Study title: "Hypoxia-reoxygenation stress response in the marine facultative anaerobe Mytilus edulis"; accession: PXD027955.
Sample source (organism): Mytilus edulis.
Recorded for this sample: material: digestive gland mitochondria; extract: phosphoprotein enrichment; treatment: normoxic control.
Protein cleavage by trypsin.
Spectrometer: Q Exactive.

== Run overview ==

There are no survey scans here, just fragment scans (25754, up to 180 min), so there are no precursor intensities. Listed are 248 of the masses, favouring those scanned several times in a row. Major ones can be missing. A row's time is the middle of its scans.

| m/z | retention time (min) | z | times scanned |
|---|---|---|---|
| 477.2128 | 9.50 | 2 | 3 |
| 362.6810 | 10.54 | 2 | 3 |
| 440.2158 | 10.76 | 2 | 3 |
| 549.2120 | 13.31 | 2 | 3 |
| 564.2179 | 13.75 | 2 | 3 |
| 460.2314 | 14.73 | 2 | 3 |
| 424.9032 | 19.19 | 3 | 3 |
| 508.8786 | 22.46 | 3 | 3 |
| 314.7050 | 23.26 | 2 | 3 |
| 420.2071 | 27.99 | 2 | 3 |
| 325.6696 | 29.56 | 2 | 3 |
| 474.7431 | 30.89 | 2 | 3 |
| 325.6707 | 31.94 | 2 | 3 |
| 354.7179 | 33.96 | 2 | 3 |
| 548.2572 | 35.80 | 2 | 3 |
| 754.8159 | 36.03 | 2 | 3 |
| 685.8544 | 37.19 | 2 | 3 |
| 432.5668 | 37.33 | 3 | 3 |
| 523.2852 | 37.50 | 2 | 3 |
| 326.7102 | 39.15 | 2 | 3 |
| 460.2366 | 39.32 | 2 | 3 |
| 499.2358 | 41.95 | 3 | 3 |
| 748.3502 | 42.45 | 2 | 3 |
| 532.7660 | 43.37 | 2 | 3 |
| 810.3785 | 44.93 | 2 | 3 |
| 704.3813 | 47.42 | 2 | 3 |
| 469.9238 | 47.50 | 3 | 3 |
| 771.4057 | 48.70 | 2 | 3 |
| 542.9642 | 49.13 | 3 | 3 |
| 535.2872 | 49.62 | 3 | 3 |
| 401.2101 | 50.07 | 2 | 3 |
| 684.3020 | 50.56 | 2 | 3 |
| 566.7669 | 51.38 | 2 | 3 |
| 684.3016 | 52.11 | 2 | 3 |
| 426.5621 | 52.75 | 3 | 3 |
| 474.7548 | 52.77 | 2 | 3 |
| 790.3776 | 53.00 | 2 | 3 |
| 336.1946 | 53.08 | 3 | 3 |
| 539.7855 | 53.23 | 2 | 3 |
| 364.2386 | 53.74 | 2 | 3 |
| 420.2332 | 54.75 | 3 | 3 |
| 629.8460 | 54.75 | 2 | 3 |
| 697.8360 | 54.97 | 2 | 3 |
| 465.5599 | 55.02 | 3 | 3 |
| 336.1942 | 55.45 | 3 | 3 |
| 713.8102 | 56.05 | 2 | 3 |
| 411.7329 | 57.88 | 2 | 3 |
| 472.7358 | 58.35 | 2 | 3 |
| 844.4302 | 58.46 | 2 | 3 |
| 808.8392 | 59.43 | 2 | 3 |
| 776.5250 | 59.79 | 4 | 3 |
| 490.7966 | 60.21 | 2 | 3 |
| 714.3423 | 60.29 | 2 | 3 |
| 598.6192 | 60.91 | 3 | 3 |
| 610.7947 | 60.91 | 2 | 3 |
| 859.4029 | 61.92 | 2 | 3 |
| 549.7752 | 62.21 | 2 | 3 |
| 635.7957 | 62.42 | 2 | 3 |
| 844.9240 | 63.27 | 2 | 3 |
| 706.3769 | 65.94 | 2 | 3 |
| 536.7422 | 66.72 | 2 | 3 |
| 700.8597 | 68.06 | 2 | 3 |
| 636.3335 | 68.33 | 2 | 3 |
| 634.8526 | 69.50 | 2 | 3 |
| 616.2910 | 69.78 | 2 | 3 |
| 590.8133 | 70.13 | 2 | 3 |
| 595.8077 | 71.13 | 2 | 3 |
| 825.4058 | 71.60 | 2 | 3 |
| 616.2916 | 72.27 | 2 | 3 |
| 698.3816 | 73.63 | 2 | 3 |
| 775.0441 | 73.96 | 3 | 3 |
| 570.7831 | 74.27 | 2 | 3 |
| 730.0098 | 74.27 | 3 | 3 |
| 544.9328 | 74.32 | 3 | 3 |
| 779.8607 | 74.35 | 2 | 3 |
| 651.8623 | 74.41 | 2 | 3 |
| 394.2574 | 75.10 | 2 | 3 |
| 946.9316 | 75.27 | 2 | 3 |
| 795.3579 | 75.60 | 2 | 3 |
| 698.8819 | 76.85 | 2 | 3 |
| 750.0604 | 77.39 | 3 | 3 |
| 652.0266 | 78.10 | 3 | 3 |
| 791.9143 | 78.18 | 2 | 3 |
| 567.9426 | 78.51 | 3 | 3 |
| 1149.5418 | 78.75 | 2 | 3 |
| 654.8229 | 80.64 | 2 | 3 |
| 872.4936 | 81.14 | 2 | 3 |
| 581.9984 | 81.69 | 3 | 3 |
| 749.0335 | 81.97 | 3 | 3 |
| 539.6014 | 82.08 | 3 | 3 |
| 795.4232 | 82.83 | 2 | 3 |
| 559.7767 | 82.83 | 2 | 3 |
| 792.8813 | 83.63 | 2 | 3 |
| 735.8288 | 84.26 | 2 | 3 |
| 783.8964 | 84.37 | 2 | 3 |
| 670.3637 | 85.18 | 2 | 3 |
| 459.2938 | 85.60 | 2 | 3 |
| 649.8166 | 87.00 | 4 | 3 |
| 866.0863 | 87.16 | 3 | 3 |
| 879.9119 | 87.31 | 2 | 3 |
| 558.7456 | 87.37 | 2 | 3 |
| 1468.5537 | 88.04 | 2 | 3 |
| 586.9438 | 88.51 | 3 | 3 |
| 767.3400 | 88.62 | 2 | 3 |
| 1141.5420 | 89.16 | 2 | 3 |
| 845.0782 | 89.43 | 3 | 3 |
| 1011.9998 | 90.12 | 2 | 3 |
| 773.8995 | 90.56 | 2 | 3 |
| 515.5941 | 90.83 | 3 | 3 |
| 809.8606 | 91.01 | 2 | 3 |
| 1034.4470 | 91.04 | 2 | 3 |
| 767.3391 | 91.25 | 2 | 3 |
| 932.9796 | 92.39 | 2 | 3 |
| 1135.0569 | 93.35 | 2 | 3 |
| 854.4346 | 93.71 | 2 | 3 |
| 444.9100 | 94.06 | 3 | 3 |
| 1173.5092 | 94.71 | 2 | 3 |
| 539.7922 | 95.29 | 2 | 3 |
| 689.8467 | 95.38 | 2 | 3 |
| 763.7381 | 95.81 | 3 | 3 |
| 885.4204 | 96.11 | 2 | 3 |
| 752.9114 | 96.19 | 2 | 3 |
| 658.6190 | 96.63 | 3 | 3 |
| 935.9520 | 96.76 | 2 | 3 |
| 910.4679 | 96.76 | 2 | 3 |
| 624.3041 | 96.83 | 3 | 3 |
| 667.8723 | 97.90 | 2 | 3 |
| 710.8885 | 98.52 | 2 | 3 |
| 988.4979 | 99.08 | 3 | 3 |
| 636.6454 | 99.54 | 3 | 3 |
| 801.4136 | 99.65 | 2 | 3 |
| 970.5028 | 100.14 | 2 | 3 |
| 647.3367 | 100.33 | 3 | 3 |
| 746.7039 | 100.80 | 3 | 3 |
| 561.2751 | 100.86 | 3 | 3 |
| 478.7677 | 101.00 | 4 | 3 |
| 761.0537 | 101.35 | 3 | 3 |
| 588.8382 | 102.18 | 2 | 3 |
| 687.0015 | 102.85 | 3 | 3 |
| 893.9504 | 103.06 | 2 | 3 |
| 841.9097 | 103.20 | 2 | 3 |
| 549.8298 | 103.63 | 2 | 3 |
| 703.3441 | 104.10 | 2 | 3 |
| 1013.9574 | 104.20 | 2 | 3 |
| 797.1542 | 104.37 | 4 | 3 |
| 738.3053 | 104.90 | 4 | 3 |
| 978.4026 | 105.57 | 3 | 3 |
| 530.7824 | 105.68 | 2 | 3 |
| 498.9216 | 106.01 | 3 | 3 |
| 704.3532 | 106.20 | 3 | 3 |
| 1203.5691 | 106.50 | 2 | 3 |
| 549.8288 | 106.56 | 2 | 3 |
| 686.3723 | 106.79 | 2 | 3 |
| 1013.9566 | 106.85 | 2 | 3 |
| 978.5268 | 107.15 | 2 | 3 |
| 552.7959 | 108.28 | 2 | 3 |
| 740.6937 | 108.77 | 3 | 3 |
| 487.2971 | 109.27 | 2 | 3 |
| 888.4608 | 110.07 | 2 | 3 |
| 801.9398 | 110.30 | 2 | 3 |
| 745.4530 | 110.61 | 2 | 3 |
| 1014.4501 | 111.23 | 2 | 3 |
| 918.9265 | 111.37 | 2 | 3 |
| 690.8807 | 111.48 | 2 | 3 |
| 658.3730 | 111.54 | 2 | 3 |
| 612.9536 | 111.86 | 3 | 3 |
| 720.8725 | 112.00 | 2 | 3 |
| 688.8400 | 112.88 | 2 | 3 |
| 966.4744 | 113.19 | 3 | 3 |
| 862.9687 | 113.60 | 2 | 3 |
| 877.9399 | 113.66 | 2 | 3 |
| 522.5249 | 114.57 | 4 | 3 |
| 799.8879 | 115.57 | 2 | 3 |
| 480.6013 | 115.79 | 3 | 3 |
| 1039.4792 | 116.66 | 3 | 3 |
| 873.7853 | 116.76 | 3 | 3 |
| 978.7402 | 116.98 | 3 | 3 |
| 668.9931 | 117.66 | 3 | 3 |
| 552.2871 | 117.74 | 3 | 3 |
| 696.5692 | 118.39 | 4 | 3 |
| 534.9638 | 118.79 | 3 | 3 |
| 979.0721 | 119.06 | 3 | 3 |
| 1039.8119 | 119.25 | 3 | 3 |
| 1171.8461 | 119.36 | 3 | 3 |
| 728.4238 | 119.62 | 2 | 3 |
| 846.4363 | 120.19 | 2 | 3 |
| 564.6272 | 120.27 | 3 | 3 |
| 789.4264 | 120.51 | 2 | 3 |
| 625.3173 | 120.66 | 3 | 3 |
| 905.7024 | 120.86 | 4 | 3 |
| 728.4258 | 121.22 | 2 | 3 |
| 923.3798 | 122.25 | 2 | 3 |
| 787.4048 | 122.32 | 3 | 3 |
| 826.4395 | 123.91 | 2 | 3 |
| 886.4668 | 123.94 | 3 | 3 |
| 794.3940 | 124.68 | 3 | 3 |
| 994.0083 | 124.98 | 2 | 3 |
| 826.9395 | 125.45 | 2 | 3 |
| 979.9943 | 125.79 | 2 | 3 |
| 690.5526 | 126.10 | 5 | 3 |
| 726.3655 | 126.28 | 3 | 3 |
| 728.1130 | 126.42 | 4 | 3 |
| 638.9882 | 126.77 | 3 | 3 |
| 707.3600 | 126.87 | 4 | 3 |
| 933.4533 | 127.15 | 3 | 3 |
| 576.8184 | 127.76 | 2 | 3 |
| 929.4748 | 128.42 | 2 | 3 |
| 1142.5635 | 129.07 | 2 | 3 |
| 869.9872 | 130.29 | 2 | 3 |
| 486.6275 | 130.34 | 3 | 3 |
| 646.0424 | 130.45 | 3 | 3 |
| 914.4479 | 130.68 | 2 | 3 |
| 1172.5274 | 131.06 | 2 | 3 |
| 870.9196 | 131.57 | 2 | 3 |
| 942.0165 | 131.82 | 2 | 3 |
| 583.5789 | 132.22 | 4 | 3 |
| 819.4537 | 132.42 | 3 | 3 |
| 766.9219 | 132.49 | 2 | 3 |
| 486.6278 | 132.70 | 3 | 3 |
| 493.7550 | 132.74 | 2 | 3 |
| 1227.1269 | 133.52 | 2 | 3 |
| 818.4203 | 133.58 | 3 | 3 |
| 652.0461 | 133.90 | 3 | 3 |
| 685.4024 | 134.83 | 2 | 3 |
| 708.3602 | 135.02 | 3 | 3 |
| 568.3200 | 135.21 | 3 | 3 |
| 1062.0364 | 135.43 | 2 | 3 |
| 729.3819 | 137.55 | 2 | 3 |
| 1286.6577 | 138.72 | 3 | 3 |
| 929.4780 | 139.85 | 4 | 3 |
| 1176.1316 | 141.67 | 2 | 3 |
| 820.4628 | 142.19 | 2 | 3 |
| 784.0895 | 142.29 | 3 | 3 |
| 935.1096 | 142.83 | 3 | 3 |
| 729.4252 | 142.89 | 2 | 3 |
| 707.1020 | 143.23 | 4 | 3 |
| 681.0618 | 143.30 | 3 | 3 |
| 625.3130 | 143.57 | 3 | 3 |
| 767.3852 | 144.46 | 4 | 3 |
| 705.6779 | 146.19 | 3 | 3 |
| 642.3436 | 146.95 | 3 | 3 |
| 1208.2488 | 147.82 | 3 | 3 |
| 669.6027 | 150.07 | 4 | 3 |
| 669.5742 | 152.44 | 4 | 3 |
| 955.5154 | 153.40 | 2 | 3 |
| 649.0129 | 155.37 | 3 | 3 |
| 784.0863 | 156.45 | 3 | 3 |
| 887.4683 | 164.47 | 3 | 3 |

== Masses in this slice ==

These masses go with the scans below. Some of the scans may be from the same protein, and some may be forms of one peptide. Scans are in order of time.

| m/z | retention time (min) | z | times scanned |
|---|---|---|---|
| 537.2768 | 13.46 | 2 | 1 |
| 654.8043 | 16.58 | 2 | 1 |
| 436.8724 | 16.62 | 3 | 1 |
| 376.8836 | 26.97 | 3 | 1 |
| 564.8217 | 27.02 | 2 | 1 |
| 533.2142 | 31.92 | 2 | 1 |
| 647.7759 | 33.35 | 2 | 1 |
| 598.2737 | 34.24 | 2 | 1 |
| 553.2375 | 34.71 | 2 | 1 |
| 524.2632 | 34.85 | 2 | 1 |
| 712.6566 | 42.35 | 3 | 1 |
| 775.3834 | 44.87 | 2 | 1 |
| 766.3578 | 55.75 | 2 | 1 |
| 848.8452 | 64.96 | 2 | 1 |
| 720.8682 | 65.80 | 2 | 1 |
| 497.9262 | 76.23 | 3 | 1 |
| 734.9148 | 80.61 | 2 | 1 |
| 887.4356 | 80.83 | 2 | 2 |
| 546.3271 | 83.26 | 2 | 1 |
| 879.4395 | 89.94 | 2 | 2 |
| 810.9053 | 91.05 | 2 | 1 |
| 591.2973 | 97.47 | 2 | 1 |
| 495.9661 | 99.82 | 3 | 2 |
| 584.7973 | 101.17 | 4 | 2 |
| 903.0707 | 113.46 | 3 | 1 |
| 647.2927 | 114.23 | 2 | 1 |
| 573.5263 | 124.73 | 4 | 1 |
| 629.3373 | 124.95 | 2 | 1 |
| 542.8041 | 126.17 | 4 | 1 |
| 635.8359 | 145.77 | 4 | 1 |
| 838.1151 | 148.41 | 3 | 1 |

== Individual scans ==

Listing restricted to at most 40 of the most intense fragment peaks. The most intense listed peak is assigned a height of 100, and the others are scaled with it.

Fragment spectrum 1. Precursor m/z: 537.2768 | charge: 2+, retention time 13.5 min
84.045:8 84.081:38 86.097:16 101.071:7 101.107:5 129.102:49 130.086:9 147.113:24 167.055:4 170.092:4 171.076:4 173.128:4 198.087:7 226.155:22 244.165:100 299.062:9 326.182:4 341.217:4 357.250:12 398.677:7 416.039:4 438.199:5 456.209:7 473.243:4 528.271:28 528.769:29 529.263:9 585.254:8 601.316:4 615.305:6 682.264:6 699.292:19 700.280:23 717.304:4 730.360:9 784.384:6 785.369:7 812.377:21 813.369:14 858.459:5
Peaks accounted for:
y1 +K 147.113
y2 +P 244.165
y3 +I 357.250
y5 +ED 601.316
y6 +E 730.360
y7 +K 858.459
b6 717.304
y1-H2O 129.102
y1-NH3 130.086
y2-H2O 226.155
b2-H2O 198.087
b3-H2O 326.182
b4-NH3 456.209
b5-NH3 585.254
b6-H2O 699.292
b6-NH3 700.280
b7-H2O 812.377
b7-NH3 813.369
a1 101.071
precursor-H2O 2+ 528.271
precursor-NH3 2+ 528.769
E-H2O immonium 84.045
K-NH3 immonium 84.081
L/I immonium 86.097
K immonium 101.107
Matches: {"QSKEEDIPK": "very high"}

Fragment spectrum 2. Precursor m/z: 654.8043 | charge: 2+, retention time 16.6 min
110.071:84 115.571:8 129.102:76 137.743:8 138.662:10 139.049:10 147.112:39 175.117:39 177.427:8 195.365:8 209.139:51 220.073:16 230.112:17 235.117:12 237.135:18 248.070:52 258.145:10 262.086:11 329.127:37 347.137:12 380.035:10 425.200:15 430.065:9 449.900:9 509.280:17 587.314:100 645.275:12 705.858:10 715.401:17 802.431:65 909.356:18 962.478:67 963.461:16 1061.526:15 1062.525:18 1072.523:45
Peaks accounted for:
y1 +R 175.117
y5 587.314
y6 +K 715.401
y7 +S 802.431
y8 +C(cam) 962.478
y9 +V 1061.526
b2 +C(cam)S 248.070
b3 +V 347.137
b3-H2O 329.127
a2 220.073
y9 isotope 1062.525
Matches: {"C(cam)SVC(cam)SKPVTDR": "very high"}

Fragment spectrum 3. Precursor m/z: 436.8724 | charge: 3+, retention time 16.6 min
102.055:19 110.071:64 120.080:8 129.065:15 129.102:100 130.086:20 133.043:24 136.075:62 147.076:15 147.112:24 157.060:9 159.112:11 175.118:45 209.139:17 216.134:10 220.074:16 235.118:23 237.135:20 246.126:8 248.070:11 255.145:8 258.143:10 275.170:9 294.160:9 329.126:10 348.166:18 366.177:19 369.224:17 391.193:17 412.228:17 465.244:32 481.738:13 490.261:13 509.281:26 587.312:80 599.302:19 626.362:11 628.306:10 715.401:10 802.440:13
The same neutral mass as scan 2, at another charge and at about the same time. The peaks in common include that scan's b2, y1, y5, y6 and y7.
Peaks accounted for:
y1 +R 175.118
y3 +TD 391.193
y4 +V 490.261
y5 +P 587.312
y5 2+ 294.160
y6 +K 715.401
y7 +S 802.440
y8 2+ +C(cam) 481.738
b2 +C(cam)S 248.070
b3-H2O 329.126
a1 133.043
a2 220.074
Matches: {"C(cam)SVC(cam)SKPVTDR": "very high"}

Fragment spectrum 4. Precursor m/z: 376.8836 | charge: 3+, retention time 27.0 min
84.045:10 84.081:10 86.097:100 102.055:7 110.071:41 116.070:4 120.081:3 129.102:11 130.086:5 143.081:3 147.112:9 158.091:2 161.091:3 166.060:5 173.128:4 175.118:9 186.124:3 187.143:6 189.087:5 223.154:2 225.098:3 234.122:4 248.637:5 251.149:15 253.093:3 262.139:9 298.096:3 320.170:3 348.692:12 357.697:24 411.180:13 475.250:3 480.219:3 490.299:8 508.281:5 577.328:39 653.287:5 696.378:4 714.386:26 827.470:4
Peaks accounted for:
y1 +R 175.118
y4 +TTL 490.299
y5 +S 577.328
y6 +H 714.386
y6 2+ 357.697
y7 +I 827.470
y9 2+ +ST 508.281
y1-NH3 158.091
y3-H2O 2+ 186.124
y6-H2O 696.378
y6-H2O 2+ 348.692
a2 173.128
internal ST-CO 161.091
internal ST 189.087
internal IH-CO 223.154
internal HS 225.098
internal IH 251.149
L/I immonium 86.097
H immonium 110.071
Matches: {"ISTIHSTTLR": "very high"}

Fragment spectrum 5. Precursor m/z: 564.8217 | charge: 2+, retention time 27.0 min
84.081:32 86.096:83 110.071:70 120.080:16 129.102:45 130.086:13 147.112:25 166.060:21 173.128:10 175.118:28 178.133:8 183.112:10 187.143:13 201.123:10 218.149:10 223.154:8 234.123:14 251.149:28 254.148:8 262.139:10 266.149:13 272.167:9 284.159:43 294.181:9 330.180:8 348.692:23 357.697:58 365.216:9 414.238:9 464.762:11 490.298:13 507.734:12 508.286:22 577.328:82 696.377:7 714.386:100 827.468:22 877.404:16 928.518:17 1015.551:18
The same neutral mass as scan 4, at another charge and at about the same time. Shared peaks include that scan's y1, y4, y5, y6, y6 2+ and y7.
Peaks accounted for:
y1 +R 175.118
y4 +TTL 490.298
y5 +S 577.328
y6 +H 714.386
y6 2+ 357.697
y7 +I 827.468
y7 2+ 414.238
y8 +T 928.518
y8 2+ 464.762
y9 +S 1015.551
b2 +IS 201.123
y6-H2O 696.377
y6-H2O 2+ 348.692
b2-H2O 183.112
b3-H2O 284.159
a2 173.128
internal IH-CO 223.154
internal IH 251.149
L/I immonium 86.096
H immonium 110.071
Matches: {"ISTIHSTTLR": "very high"}

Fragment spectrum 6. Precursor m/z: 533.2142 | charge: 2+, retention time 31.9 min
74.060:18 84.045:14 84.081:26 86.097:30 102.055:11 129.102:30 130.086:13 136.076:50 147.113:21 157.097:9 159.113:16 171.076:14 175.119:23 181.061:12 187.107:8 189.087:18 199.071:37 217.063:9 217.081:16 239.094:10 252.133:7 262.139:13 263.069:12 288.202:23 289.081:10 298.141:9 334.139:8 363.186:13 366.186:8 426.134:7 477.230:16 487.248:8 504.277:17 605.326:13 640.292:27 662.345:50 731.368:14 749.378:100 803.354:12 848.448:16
Peaks accounted for:
y1 +K 147.113
y2 +D 262.139
y3 +T 363.186
y4 +N 477.230
y5 +Y 640.292
y6 +Y 803.354
b2 +M(ox)D 263.069
b3 +Y 426.134
y1-H2O 129.102
y1-NH3 130.086
b2-CH4SO 199.071
T immonium 74.060
K-NH3 immonium 84.081
Y immonium 136.076
Matches: {"M(ox)DYYNTDK": "very high"}

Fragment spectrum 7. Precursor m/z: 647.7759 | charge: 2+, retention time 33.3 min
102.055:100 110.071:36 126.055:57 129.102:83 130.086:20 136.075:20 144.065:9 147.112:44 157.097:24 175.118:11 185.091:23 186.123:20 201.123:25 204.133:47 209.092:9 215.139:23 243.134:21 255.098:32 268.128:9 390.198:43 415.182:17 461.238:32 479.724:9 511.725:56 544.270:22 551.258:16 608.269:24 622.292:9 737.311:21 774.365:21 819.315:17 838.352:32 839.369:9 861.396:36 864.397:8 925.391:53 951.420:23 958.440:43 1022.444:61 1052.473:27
Peaks accounted for:
y1 +K 147.112
y2 +G 204.133
y4 +GE 390.198
y5 +A 461.238
y6 +M(ox) 608.269
y7 +E 737.311
y8 +T 838.352
y9 +S 925.391
y10 +P 1022.444
y10 2+ 511.725
b1 +(ac)-T 144.065
y1-H2O 129.102
y1-NH3 130.086
y2-H2O 186.123
y6-CH4SO 544.270
y8-CH4SO 774.365
y9-CH4SO 861.396
y10-CH4SO 958.440
y10-CH4SO 2+ 479.724
b2-H2O 255.098
internal EPST 415.182
E immonium 102.055
Matches: {"(ac)-TEPSTEM(ox)AGEGK": "very high"}

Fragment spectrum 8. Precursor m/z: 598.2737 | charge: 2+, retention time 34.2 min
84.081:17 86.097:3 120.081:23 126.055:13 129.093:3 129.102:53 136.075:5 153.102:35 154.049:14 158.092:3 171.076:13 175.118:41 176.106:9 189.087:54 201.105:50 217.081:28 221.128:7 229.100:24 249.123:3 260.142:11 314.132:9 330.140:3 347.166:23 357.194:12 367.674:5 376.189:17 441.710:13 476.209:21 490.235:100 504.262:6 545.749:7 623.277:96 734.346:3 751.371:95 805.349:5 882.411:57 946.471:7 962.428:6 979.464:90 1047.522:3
Peaks accounted for:
y1 +R 175.118
y3 +GD 347.166
y4 +E 476.209
y5 +F 623.277
y6 +K 751.371
y6 2+ 376.189
y7 +M 882.411
y7 2+ 441.710
y8 +P 979.464
y8 2+ 490.235
b2 +SE 217.081
b3 +P 314.132
y1-NH3 158.092
y3-NH3 330.140
y6-NH3 734.346
y6-NH3 2+ 367.674
y9-H2O 2+ 545.749
a2 189.087
internal PM-CO 201.105
internal PM 229.100
internal MK 260.142
internal PMK 357.194
internal PMKF 504.262
K-NH3 immonium 84.081
F immonium 120.081
Matches: {"SEPMKFEGDR": "very high"}

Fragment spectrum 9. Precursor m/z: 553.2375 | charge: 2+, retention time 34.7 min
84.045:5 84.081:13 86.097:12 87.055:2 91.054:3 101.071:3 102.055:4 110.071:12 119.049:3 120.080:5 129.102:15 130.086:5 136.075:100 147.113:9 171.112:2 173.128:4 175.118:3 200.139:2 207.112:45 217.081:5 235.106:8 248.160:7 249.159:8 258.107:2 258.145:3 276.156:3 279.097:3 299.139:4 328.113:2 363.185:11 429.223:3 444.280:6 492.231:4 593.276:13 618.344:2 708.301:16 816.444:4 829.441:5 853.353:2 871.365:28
Peaks accounted for:
y1 +K 147.113
y2 +E 276.156
y3 +S 363.185
y4 +E 492.231
y5 +T 593.276
y6 +D 708.301
y7 +Y 871.365
b2 +AY 235.106
y1-H2O 129.102
y1-NH3 130.086
y2-H2O 258.145
y7-H2O 853.353
a2 207.112
internal DT 217.081
internal YD 279.097
E-H2O immonium 84.045
K-NH3 immonium 84.081
E immonium 102.055
Y immonium 136.075
Matches: {"AYYDTESEK": "very high"}

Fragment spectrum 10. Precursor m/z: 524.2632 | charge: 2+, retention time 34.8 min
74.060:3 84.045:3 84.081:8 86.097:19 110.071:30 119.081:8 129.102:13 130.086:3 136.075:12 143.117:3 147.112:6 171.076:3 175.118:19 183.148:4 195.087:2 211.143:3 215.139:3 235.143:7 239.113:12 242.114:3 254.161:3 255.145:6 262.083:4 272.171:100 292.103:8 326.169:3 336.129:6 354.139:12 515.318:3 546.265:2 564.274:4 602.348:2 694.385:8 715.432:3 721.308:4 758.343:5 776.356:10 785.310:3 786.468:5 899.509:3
Peaks accounted for:
y1 +R 175.118
y2 +P 272.171
y6 694.385
b2 +HT 239.113
b3 +D 354.139
b5 +PI 564.274
b7 +PD 776.356
y2-H2O 254.161
y2-NH3 255.145
b3-H2O 336.129
b5-H2O 546.265
b7-H2O 758.343
internal PI-CO 183.148
internal PI 211.143
internal DPI 326.169
T immonium 74.060
L/I immonium 86.097
H immonium 110.071
Matches: {"HTDPIPDPR": "very high"}

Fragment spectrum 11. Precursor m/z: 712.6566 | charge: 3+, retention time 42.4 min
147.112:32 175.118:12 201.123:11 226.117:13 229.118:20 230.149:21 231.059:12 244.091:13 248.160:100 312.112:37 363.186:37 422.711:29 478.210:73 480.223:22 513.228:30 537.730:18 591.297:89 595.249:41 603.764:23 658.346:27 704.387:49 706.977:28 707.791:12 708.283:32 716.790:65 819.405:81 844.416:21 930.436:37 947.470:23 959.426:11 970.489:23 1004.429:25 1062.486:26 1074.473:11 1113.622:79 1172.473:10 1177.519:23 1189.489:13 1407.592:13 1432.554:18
Peaks accounted for:
y1 +K 147.112
y2 +T 248.160
y3 +D 363.186
y4 +D 478.210
y5 +I 591.297
y6 +I 704.387
y7 +D 819.405
y8 +Q 947.470
y9 +D 1062.486
y10 +D 1177.519
y12 +DD 1407.592
y18 2+ 1004.429
b6 658.346
b8 +AD 844.416
b8 2+ 422.711
b9 +D 959.426
b9 2+ 480.223
b10 +D 1074.473
b10 2+ 537.730
b11 +D 1189.489
b11 2+ 595.249
b13 +QD 1432.554
b13 2+ 716.790
y2-H2O 230.149
y8-NH3 930.436
b5-NH3 513.228
b11-NH3 1172.473
b13-H2O 2+ 707.791
b13-NH3 2+ 708.283
precursor-NH3 3+ 706.977
internal DI-CO 201.123
internal DI 229.118
internal DD 231.059
internal DQ 244.091
Matches: {"KGETNKADDDDQDIIDDTK": "very high"}

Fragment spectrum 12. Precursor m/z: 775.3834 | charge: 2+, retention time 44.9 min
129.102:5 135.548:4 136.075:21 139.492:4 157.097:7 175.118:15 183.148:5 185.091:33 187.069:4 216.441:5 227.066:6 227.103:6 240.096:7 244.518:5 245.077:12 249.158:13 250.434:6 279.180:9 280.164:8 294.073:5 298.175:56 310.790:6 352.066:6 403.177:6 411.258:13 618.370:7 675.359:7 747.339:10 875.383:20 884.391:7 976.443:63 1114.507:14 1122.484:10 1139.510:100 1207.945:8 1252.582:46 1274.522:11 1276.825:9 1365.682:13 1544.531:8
Peaks accounted for:
y1 +R 175.118
y7 747.339
y8 +Q 875.383
y9 +T 976.443
y10 +Y 1139.510
y11 +I 1252.582
y12 +I 1365.682
b2 +SP 185.091
b3 +I 298.175
b4 +I 411.258
b6 +YT 675.359
y10-NH3 1122.484
b3-H2O 280.164
a2 157.097
internal GE 187.069
Y immonium 136.075
Matches: {"SPIIYTQQNSGGER": "very high"}

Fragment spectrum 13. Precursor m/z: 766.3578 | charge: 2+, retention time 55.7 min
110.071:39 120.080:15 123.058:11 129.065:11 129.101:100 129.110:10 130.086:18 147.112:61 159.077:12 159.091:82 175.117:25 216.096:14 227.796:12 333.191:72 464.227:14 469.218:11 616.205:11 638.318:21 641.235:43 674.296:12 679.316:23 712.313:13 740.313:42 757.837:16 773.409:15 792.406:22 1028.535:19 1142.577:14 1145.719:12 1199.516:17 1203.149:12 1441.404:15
Peaks accounted for:
y1 +K 147.112
y2 +W 333.191
y3 +M 464.227
y5 +SQ 679.316
y6 +I 792.406
y8 +HV 1028.535
y9 +N 1142.577
b2 +GT 159.077
b6 641.235
b7 +V 740.313
b11 1199.516
y1-H2O 129.101
y1-NH3 130.086
a7 712.313
precursor-NH3 2+ 757.837
internal SQ 216.096
H immonium 110.071
W immonium 159.091
Matches: {"GTAC(cam)NHVISQMWK": "very high"}

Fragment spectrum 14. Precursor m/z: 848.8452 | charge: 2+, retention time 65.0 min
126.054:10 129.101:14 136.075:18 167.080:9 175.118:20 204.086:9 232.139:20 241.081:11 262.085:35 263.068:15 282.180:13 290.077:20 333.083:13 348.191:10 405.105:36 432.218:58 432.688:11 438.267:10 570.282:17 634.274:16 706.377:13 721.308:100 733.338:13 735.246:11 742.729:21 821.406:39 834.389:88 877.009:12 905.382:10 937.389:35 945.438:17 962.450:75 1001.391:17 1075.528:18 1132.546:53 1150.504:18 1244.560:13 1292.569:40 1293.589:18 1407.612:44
Peaks accounted for:
y1 +R 175.118
y2 +G 232.139
y4 +AE 432.218
y6 +SD 634.274
y7 +S 721.308
y8 +L 834.389
y9 +Q 962.450
y10 +L 1075.528
y11 +G 1132.546
y12 +C(cam) 1292.569
y13 +D 1407.612
b2 +C(cam)E 290.077
b3 +D 405.105
b6 +C(cam)GL 735.246
a2 262.085
internal DC(cam)G 333.083
Matches: {"C(cam)EDC(cam)GLQLSSDAEGR": "very high"}

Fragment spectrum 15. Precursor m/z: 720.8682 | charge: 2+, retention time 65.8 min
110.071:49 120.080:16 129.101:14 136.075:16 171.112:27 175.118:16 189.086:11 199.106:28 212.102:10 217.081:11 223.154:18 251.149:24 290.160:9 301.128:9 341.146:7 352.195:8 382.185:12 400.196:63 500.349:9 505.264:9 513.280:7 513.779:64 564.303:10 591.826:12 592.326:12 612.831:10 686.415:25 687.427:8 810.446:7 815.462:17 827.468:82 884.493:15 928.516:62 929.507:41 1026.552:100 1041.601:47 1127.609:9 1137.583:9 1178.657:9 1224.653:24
Peaks accounted for:
y1 +R 175.118
y4 +VLI 500.349
y6 +GE 686.415
y7 +E 815.462
y8 +N 929.507
y9 +P 1026.552
y9 2+ 513.779
y10 +T 1127.609
y10 2+ 564.303
y11 +P 1224.653
y11 2+ 612.831
b2 +SE 217.081
y9-NH3 2+ 505.264
a2 189.086
internal PNE 341.146
Matches: {"SEPTPNEGEVLIR": "very high"}
Likely co-fragmented peptide: VYHLTPLLTNNR [z=2] - b3 400.196, b4 513.280, y7 827.468, y8 928.516, y9 1041.601, y10 1178.657

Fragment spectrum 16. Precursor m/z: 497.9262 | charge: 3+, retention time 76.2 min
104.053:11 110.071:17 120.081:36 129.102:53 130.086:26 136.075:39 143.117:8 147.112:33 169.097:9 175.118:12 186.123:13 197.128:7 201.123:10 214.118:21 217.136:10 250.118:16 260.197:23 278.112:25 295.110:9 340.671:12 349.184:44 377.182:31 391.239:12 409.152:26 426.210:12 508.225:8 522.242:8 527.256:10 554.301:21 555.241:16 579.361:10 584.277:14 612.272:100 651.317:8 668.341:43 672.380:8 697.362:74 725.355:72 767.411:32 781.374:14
Peaks accounted for:
y1 +K 147.112
y2 +I 260.197
y3 +M 391.239
y4 +Y 554.301
y5 +N 668.341
y6 +V 767.411
b4 426.210
b6 +EG 612.272
b7 +I 725.355
y1-H2O 129.102
y1-NH3 130.086
y5-NH3 651.317
a6 584.277
a7 697.362
internal VN-CO 186.123
internal VN 214.118
internal NY-CO 250.118
internal NY 278.112
internal YM 295.110
internal VNY 377.182
internal NYM 409.152
internal VNYM 508.225
M immonium 104.053
Y immonium 136.075
Matches: {"GPRDEGIVNYMIK": "very high"}

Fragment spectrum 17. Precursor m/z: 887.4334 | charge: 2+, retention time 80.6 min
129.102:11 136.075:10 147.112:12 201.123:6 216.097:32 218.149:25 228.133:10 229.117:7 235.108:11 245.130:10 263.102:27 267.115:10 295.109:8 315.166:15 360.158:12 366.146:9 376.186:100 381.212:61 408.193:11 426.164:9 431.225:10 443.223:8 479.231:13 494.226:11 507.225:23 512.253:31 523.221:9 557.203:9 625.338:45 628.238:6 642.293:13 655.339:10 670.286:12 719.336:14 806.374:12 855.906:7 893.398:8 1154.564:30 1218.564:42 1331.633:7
Peaks accounted for:
y1 +K 147.112
y6 719.336
y7 +S 806.374
y8 +S 893.398
y11 +PDL 1218.564
y12 +L 1331.633
b2 +TN 216.097
b3 +V 315.166
b4 +Q 443.223
y1-H2O 129.102
y6-CH4SO 655.339
y11-CH4SO 1154.564
Matches: {"TNVQLPDLSSPEAM(ox)QK": "very high"}

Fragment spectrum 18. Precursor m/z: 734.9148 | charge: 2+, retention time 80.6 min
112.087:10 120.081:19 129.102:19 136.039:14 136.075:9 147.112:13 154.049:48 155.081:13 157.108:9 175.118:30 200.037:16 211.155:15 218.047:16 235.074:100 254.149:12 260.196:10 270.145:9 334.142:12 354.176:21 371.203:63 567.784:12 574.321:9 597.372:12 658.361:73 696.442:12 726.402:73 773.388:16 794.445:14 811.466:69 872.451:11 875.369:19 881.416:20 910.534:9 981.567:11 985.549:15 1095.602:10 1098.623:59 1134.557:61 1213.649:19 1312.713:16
Peaks accounted for:
y1 +R 175.118
y6 658.361
y7 +D 773.388
y8 +V 872.451
y10 +IL 1098.623
y11 +D 1213.649
y12 +V 1312.713
b3 +RVD 371.203
b5 +IL 597.372
b6 +V 696.442
b7 +D 811.466
b8 +V 910.534
b9 +A 981.567
b10 +N 1095.602
y1-H2O 157.108
b3-NH3 354.176
b7-NH3 794.445
precursor-NH3 2+ 726.402
R-NH3 immonium 112.087
Matches: {"RVDILVDVANQAR": "very high"}

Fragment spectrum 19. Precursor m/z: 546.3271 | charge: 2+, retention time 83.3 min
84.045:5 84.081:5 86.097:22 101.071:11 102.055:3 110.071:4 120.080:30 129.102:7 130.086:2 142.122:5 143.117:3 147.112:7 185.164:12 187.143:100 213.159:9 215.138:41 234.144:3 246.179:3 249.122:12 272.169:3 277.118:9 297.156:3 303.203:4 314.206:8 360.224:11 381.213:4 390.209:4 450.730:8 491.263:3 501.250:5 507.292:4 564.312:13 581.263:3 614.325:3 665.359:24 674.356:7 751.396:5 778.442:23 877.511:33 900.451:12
Peaks accounted for:
y1 +K 147.112
y2 +V 246.179
y3 +G 303.203
y4 +G 360.224
y5 +F 507.292
y6 +G 564.312
y7 +T 665.359
y8 +L 778.442
y9 +V 877.511
b2 +TI 215.138
b3 +V 314.206
y1-H2O 129.102
y1-NH3 130.086
y8-NH3 2+ 381.213
a2 187.143
internal IV-CO 185.164
internal IV 213.159
K-NH3 immonium 84.081
L/I immonium 86.097
F immonium 120.080
Matches: {"TIVLTGFGGVK": "very high"}

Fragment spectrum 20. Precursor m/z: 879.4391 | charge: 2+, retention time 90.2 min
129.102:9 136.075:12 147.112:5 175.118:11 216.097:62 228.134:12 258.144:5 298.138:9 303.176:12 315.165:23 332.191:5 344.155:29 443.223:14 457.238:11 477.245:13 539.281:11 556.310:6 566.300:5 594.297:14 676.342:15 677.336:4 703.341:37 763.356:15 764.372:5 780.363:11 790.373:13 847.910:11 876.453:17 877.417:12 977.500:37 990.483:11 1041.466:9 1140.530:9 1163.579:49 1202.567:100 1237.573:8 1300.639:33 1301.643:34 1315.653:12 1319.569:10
Relative to scan 17, this peptide measures about 15.99 Da lighter. The peaks in common include that scan's b2, b3, b4 and y1. Shifted by that mass: that scan's y6 to 703.341, y7 to 790.373, y11 to 1202.567, y12 to 1315.653.
Peaks accounted for:
y1 +K 147.112
y4 +AMQ 477.245
y6 +PE 703.341
y7 +S 790.373
y9 +LS 990.483
y11 +PD 1202.567
y12 +L 1315.653
b2 +TN 216.097
b3 +V 315.165
b4 +Q 443.223
b5 +L 556.310
y1-H2O 129.102
y2-NH3 258.144
b3-NH3 298.138
b5-NH3 539.281
internal VQ 228.134
Matches: {"TNVQLPDLSSPEAMQK": "very high"}

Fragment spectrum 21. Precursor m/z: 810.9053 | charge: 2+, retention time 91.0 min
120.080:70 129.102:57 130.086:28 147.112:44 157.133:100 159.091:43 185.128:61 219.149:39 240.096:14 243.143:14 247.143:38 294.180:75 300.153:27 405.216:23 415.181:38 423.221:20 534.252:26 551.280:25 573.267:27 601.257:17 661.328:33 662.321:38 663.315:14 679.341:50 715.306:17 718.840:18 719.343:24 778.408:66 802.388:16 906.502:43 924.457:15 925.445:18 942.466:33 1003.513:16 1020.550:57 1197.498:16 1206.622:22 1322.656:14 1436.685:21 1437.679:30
Peaks accounted for:
y1 +K 147.112
y2 +F 294.180
y3 +E 423.221
y4 +Q 551.280
y5 +Q 679.341
y6 +V 778.408
y7 +K 906.502
y8 +N 1020.550
y9 +W 1206.622
y10 2+ +D 661.328
y11 +D 1436.685
y11 2+ 718.840
b2 +AL 185.128
b3 +D 300.153
b4 +D 415.181
b5 +W 601.257
b6 +N 715.306
b8 +KV 942.466
y1-H2O 129.102
y1-NH3 130.086
y3-H2O 405.216
y4-NH3 534.252
y8-NH3 1003.513
b8-H2O 924.457
b8-NH3 925.445
a2 157.133
a5 573.267
precursor-NH3 2+ 802.388
internal NK 243.143
F immonium 120.080
W immonium 159.091
y11 2+ isotope 719.343
y11 isotope 1437.679
Matches: {"ALDDWNKVQQEFK": "very high"}

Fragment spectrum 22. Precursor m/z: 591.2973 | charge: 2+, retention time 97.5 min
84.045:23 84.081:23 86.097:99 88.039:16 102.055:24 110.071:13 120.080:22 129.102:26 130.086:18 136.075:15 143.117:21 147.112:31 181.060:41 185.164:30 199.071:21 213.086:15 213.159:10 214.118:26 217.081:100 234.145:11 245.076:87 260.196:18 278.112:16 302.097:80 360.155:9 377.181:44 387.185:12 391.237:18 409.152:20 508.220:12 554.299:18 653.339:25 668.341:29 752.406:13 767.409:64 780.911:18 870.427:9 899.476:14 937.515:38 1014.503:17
Relative to scan 16, this peptide measures about 310.18 Da lighter. The peaks in common include that scan's y1, y2, y3, y4, y5 and y6. Shifted by that mass: that scan's b6 to 302.097 (b3 here).
Peaks accounted for:
y1 +K 147.112
y2 +I 260.196
y3 +M 391.237
y4 +Y 554.299
y5 +N 668.341
y6 +V 767.409
y8 +GI 937.515
b2 +DE 245.076
b3 +G 302.097
y1-H2O 129.102
y1-NH3 130.086
a1 88.039
a2 217.081
internal IV-CO 185.164
internal IV 213.159
internal VN 214.118
internal NY 278.112
internal VNY 377.181
internal NYM 409.152
internal VNYM 508.220
E-H2O immonium 84.045
K-NH3 immonium 84.081
L/I immonium 86.097
E immonium 102.055
Y immonium 136.075
Matches: {"DEGIVNYMIK": "very high"}

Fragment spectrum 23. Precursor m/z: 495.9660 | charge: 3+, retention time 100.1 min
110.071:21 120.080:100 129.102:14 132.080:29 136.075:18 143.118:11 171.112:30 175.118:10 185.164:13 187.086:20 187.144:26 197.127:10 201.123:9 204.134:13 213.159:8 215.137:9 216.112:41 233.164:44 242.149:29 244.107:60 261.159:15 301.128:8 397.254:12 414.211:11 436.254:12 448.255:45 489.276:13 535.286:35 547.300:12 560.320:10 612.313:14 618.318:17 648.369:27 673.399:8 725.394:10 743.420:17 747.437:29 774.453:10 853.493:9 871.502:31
Peaks accounted for:
y3 +HIK 397.254
y4 +Y 560.320
y5 +I 673.399
y6 +T 774.453
y7 +P 871.502
y7 2+ 436.254
b2 +FL 261.159
y1-H2O 129.102
y7-H2O 853.493
a2 233.164
internal VAA 242.149
internal IYH 414.211
internal PTIYH 612.313
internal PTIYHI 725.394
H immonium 110.071
F immonium 120.080
Y immonium 136.075
Matches: {"FLVAALPTIYHIK": "very high"}

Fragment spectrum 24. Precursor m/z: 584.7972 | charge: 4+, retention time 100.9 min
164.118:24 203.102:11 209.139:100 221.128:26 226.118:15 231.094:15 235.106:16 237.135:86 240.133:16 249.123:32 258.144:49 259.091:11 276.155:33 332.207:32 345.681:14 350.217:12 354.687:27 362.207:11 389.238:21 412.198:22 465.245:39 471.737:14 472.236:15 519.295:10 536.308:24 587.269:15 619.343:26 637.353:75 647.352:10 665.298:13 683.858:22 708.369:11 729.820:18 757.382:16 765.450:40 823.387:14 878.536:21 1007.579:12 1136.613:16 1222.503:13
Peaks accounted for:
y2 +EK 276.155
y3 +I 389.238
y4 +F 536.308
y5 +T 637.353
y6 +K 765.450
y7 +L 878.536
y8 +E 1007.579
y9 +E 1136.613
y11 2+ +TE 683.858
y12 2+ +F 757.382
b2 +HV 237.135
b3 +L 350.217
b4 +D 465.245
b6 +KD 708.369
b6 2+ 354.687
b7 +D 823.387
b7 2+ 412.198
b11 2+ 665.298
b12 2+ +E 729.820
y2-H2O 258.144
y5-H2O 619.343
b3-H2O 332.207
b6-H2O 2+ 345.681
a2 209.139
internal FT-CO 221.128
internal FT 249.123
internal EE 259.091
internal TFI 362.207
internal LDKD 472.236
Matches: {"HVLDKDDFTEEELKTFIEK": "very high"}

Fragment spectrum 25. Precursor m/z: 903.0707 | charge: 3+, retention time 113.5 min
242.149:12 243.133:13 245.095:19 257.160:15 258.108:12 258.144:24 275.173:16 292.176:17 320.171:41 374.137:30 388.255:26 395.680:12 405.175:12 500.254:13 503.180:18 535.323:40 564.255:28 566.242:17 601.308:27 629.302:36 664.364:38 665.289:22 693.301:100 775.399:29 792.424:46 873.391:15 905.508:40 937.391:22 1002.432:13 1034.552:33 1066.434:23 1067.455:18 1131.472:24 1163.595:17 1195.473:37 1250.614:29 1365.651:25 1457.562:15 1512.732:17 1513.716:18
Peaks accounted for:
y2 +QK 275.173
y3 +L 388.255
y4 +F 535.323
y5 +E 664.364
y6 +Q 792.424
y7 +I 905.508
y8 +E 1034.552
y9 +E 1163.595
y10 +S 1250.614
y11 +D 1365.651
y12 +F 1512.732
b2 +RY 320.171
b4 +PM(ox) 564.255
b5 +E 693.301
b6 2+ +P 395.680
b7 +M(ox) 937.391
b8 +E 1066.434
b9 +E 1195.473
b11 +FD 1457.562
y2-H2O 257.160
y2-NH3 258.144
y6-NH3 775.399
b5-CH4SO 629.302
b7-CH4SO 873.391
b8-CH4SO 1002.432
b9-CH4SO 1131.472
a2 292.176
internal IQ 242.149
internal EI 243.133
internal PM(ox) 245.095
internal QE 258.108
internal PM(ox)E 374.137
internal QEF 405.175
internal EPM(ox)E 503.180
Matches: {"RYPM(ox)EPM(ox)EEFDSEEIQEFLQK": "very high"}

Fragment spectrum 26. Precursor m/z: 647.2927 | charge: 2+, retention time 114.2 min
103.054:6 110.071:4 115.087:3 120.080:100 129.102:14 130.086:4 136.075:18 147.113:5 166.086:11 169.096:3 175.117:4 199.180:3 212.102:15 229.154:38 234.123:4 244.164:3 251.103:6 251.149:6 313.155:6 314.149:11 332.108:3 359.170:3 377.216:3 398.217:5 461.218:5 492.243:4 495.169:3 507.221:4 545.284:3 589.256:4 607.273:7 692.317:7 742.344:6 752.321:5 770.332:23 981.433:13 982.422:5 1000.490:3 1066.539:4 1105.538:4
Peaks accounted for:
y1 +F 166.086
y2 +F 313.155
b3 +KFT 377.216
b4 +D 492.243
b5 +D 607.273
b6 +Y 770.332
b8 +PN 981.433
y4-NH3 507.221
b5-H2O 589.256
b6-H2O 752.321
a6 742.344
internal PN 212.102
internal TDD 332.108
internal PNF 359.170
internal TDDY 495.169
F immonium 120.080
Y immonium 136.075
Matches: {"KFTDDYPNFF": "very high"}

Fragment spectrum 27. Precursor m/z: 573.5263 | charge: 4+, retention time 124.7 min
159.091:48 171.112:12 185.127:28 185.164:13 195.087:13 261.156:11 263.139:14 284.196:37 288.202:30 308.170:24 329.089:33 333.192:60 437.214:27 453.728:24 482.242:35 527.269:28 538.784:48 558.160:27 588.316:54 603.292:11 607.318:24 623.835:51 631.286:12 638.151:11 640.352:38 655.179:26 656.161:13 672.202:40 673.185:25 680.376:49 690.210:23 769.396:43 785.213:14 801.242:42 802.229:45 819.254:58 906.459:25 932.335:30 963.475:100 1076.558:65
Peaks accounted for:
y2 +WK 333.192
y4 +GH 527.269
y5 +L 640.352
y6 +E 769.396
y7 +H 906.459
y7 2+ 453.728
y8 +G 963.475
y8 2+ 482.242
y9 +L 1076.558
y9 2+ 538.784
y10 2+ +V 588.316
y11 2+ +A 623.835
y12 2+ +L 680.376
b6 690.210
b7 +E 819.254
b8 +I 932.335
b3-NH3 329.089
b5-NH3 558.160
b6-H2O 672.202
b6-NH3 673.185
b7-H2O 801.242
b7-NH3 802.229
internal AV 171.112
internal LA 185.127
internal GH 195.087
internal LAV 284.196
internal LGH 308.170
internal LGHE 437.214
W immonium 159.091
Matches: {"QGC(cam)NDDEILAVLGHELGHWK": "very high"}

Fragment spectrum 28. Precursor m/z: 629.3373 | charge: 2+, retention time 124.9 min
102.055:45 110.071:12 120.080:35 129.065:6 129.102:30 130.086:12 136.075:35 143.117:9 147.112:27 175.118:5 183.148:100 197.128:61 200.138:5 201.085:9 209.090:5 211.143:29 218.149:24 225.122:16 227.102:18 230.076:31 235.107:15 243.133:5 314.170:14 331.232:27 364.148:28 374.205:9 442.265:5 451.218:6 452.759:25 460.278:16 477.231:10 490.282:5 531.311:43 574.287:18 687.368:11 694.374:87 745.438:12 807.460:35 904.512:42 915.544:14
Peaks accounted for:
y1 +K 147.112
y2 +A 218.149
y3 +L 331.232
y4 +E 460.278
y5 +A 531.311
y6 +Y 694.374
y7 +I 807.460
y8 +P 904.512
y8 2+ 452.759
b2 +(pyro)-QI 225.122
b4 +EP 451.218
y1-H2O 129.102
y1-NH3 130.086
y2-H2O 200.138
y4-H2O 442.265
a2 197.128
internal PI-CO 183.148
internal AE 201.085
internal EP-H2O 209.090
internal PI 211.143
internal EP 227.102
internal YA 235.107
internal IE 243.133
internal AEL 314.170
internal YAE 364.148
internal PIY 374.205
internal IYAE 477.231
internal PIYAE 574.287
internal PIYAEL 687.368
E immonium 102.055
Y immonium 136.075
Matches: {"(pyro)-QIEPIYAELAK": "very high"}

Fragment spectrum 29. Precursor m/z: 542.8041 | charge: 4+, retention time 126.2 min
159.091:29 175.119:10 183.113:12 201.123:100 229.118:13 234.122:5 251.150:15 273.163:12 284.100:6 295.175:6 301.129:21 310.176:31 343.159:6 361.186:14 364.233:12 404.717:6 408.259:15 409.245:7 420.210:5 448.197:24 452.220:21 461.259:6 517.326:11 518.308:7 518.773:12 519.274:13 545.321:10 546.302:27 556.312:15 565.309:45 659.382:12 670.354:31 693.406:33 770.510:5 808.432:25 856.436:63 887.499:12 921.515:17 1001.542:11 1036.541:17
Peaks accounted for:
y1 +R 175.119
y3 +NY 452.220
y4 +L 565.309
y5 +K 693.406
y6 +D 808.432
y6 2+ 404.717
y7 +L 921.515
y7 2+ 461.259
y8 +D 1036.541
y8 2+ 518.773
b3-H2O 295.175
b4-H2O 408.259
b4-NH3 409.245
b5-H2O 545.321
b5-NH3 546.302
b5-H2O 2+ 273.163
b6-NH3 659.382
b8-NH3 887.499
b9-NH3 1001.542
internal LD-CO 201.123
internal LD 229.118
internal LH 251.150
internal LDN 343.159
internal ILH 364.233
y8 2+ isotope 519.274
Matches: {"QAILHILDNLDLDKLNYR via the M+1 peak": "high"}

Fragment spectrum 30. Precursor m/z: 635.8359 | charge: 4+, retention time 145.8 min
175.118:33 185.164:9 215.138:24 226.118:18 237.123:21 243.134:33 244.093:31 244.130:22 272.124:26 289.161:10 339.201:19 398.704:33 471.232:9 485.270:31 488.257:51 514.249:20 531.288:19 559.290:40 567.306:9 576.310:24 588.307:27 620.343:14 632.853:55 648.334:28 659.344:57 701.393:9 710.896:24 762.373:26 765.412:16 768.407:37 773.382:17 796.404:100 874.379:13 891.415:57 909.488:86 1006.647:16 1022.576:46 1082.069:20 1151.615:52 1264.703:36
Peaks accounted for:
y1 +R 175.118
y4 +QID 531.288
y5 +Q 659.344
y6 +H 796.404
y6 2+ 398.704
y7 +L 909.488
y8 +I 1022.576
y9 +E 1151.615
y9 2+ 576.310
y10 +I 1264.703
y10 2+ 632.853
y12 2+ +GV 710.896
y13 2+ +D 768.407
b2 +KD 244.130
b4 +QI 485.270
b5 +Y 648.334
b6 +N 762.373
b7 +E 891.415
y9-H2O 2+ 567.306
b2-H2O 226.118
a5 620.343
internal EI-CO 215.138
internal EI 243.134
internal DQ 244.093
internal DGV 272.124
Matches: {"KDQIYNEIDGVIEILHQQIDR via the M+1 peak": "very high"}

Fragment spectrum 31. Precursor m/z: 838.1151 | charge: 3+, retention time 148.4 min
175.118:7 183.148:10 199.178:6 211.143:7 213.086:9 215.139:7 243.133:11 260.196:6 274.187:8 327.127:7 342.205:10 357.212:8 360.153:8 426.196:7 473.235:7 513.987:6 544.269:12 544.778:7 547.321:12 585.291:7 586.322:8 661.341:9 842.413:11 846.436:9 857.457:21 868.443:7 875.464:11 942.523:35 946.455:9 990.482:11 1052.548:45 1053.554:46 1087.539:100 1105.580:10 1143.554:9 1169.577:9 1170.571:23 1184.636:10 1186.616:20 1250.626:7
Peaks accounted for:
y2 +LK 260.196
y4 +TW 547.321
y7 +NVD 875.464
y8 +D 990.482
y9 +P 1087.539
y9 2+ 544.269
y10 +V 1186.616
b3 +IKD 357.212
b8 942.523
b10 +IE 1184.636
y7-H2O 857.457
y10-NH3 1169.577
y10-NH3 2+ 585.291
internal LP-CO 183.148
internal LP 211.143
internal PD 213.086
internal IE-CO 215.139
internal IE 243.133
internal PDN 327.127
internal PDF 360.153
internal VPDN 426.196
internal LPDF 473.235
internal PDFLI 586.322
Matches: {"IKDLPDFLIEAAVPDNVDTWLK": "high"}

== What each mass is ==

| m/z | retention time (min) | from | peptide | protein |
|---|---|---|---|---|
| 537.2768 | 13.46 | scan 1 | QSKEEDIPK | Thioredoxin-related transmembrane protein 1,Thioredoxin-related transmembrane protein 4 (A0A8S3VL69) |
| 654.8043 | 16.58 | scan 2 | C(cam)SVC(cam)SKPVTDR | LPP (A0A8S3UU64) |
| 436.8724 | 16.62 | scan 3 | C(cam)SVC(cam)SKPVTDR | LPP (A0A8S3UU64) |
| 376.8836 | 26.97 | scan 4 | ISTIHSTTLR | Calcium-transporting ATPase (A0A8S3R0W7) |
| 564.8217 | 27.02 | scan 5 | ISTIHSTTLR | Calcium-transporting ATPase (A0A8S3R0W7) |
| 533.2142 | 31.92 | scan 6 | M(ox)DYYNTDK | Calcium-transporting ATPase (A0A8S3R0W7) |
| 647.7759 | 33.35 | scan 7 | (ac)-TEPSTEM(ox)AGEGK | Synaptic vesicle membrane protein VAT-1,Synaptic vesicle membrane protein VAT-1 homolog-like,Synaptic vesicle membrane protein VAT-1 homolog (A0A8S3QJV3) |
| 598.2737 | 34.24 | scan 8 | SEPMKFEGDR | Protein disulfide-isomerase (A0A8S3RB33) |
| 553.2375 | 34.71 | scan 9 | AYYDTESEK | NPFR (A0A8S3QUR0) |
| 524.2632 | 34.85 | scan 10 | HTDPIPDPR | Calcium-transporting ATPase (A0A8S3R0W7) |
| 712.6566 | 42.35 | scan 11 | KGETNKADDDDQDIIDDTK | Thioredoxin-related transmembrane protein 1,Thioredoxin-related transmembrane protein 4 (A0A8S3VL69) |
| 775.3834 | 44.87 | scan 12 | SPIIYTQQNSGGER | LPP (A0A8S3UU64) |
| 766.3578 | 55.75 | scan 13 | GTAC(cam)NHVISQMWK | Calcium-transporting ATPase (A0A8S3R0W7) |
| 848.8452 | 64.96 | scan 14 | C(cam)EDC(cam)GLQLSSDAEGR | LPP (A0A8S3UU64) |
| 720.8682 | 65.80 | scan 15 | SEPTPNEGEVLIR | Synaptic vesicle membrane protein VAT-1,Synaptic vesicle membrane protein VAT-1 homolog-like,Synaptic vesicle membrane protein VAT-1 homolog (A0A8S3QJV3) |
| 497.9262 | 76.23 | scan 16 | GPRDEGIVNYMIK | Protein disulfide-isomerase (A0A8S3RB33) |
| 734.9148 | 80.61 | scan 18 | RVDILVDVANQAR | Protein disulfide-isomerase (A0A8S3RB33) |
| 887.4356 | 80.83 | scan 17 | TNVQLPDLSSPEAM(ox)QK | TOM20 (A0A8S3SK54) |
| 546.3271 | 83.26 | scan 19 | TIVLTGFGGVK | Synaptic vesicle membrane protein VAT-1,Synaptic vesicle membrane protein VAT-1 homolog-like,Synaptic vesicle membrane protein VAT-1 homolog (A0A8S3QJV3) |
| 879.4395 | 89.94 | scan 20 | TNVQLPDLSSPEAMQK | TOM20 (A0A8S3SK54) |
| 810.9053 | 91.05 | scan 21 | ALDDWNKVQQEFK | Tetraspanin (A0A8S3TXL2) |
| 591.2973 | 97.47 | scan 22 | DEGIVNYMIK | Protein disulfide-isomerase (A0A8S3RB33) |
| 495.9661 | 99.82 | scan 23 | FLVAALPTIYHIK | Thioredoxin-related transmembrane protein 1,Thioredoxin-related transmembrane protein 4 (A0A8S3VL69) |
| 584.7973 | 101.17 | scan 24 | HVLDKDDFTEEELKTFIEK | Protein disulfide-isomerase (A0A8S3RB33) |
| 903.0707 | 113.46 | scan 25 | RYPM(ox)EPM(ox)EEFDSEEIQEFLQK | Protein disulfide-isomerase (A0A8S3RB33) |
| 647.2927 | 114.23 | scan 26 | KFTDDYPNFF | Calcium-transporting ATPase (A0A8S3R0W7) |
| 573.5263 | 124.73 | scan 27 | QGC(cam)NDDEILAVLGHELGHWK | CAAX prenyl protease (A0A8S3TYI6) |
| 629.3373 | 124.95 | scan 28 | (pyro)-QIEPIYAELAK | Protein disulfide-isomerase (A0A8S3RB33) |
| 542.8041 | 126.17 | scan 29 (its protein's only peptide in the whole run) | QAILHILDNLDLDKLNYR via the M+1 peak | MYO18 (A0A8S3VR20) (rests on one peptide) |
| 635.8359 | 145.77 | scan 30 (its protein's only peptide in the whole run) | KDQIYNEIDGVIEILHQQIDR via the M+1 peak | Uncharacterized protein (A0A8S3SSP0) (rests on one peptide) |
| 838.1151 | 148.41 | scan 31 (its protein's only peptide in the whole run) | IKDLPDFLIEAAVPDNVDTWLK | chitin synthase (A0A8S3UG31) (rests on one peptide) |

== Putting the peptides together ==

- Scans 1, 11 and 23: 3 peptides of Thioredoxin-related transmembrane protein 1,Thioredoxin-related transmembrane protein 4 (MEDL_69172, A0A8S3VL69). These scans cover residues 64-76, 192-210 and 228-236 of its 254 residues.
- Scans 2, 3, 12 and 14: 3 peptides of LPP (MEDL_60952, A0A8S3UU64). These scans cover residues 263-276, 402-412 and 570-584 of its 614 residues.
- Scans 4, 5, 6, 10, 13 and 26: 5 peptides of Calcium-transporting ATPase (MEDL_15217, A0A8S3R0W7). These scans cover residues 73-82, 98-106, 360-367, 376-388 and 898-907 of its 907 residues.
- Scans 7, 15 and 19: 3 peptides of Synaptic vesicle membrane protein VAT-1,Synaptic vesicle membrane protein VAT-1 homolog-like,Synaptic vesicle membrane protein VAT-1 homolog (MEDL_11557, A0A8S3QJV3). These scans cover residues 2-13, 28-38 and 46-58 of its 187 residues.
- Scans 8, 16, 18, 22, 24, 25 and 28: 7 peptides of Protein disulfide-isomerase (MEDL_18638, A0A8S3RB33). These scans cover residues 244-256, 293-305, 346-364, 458-478, 534-544 and 585-594 of its 617 residues.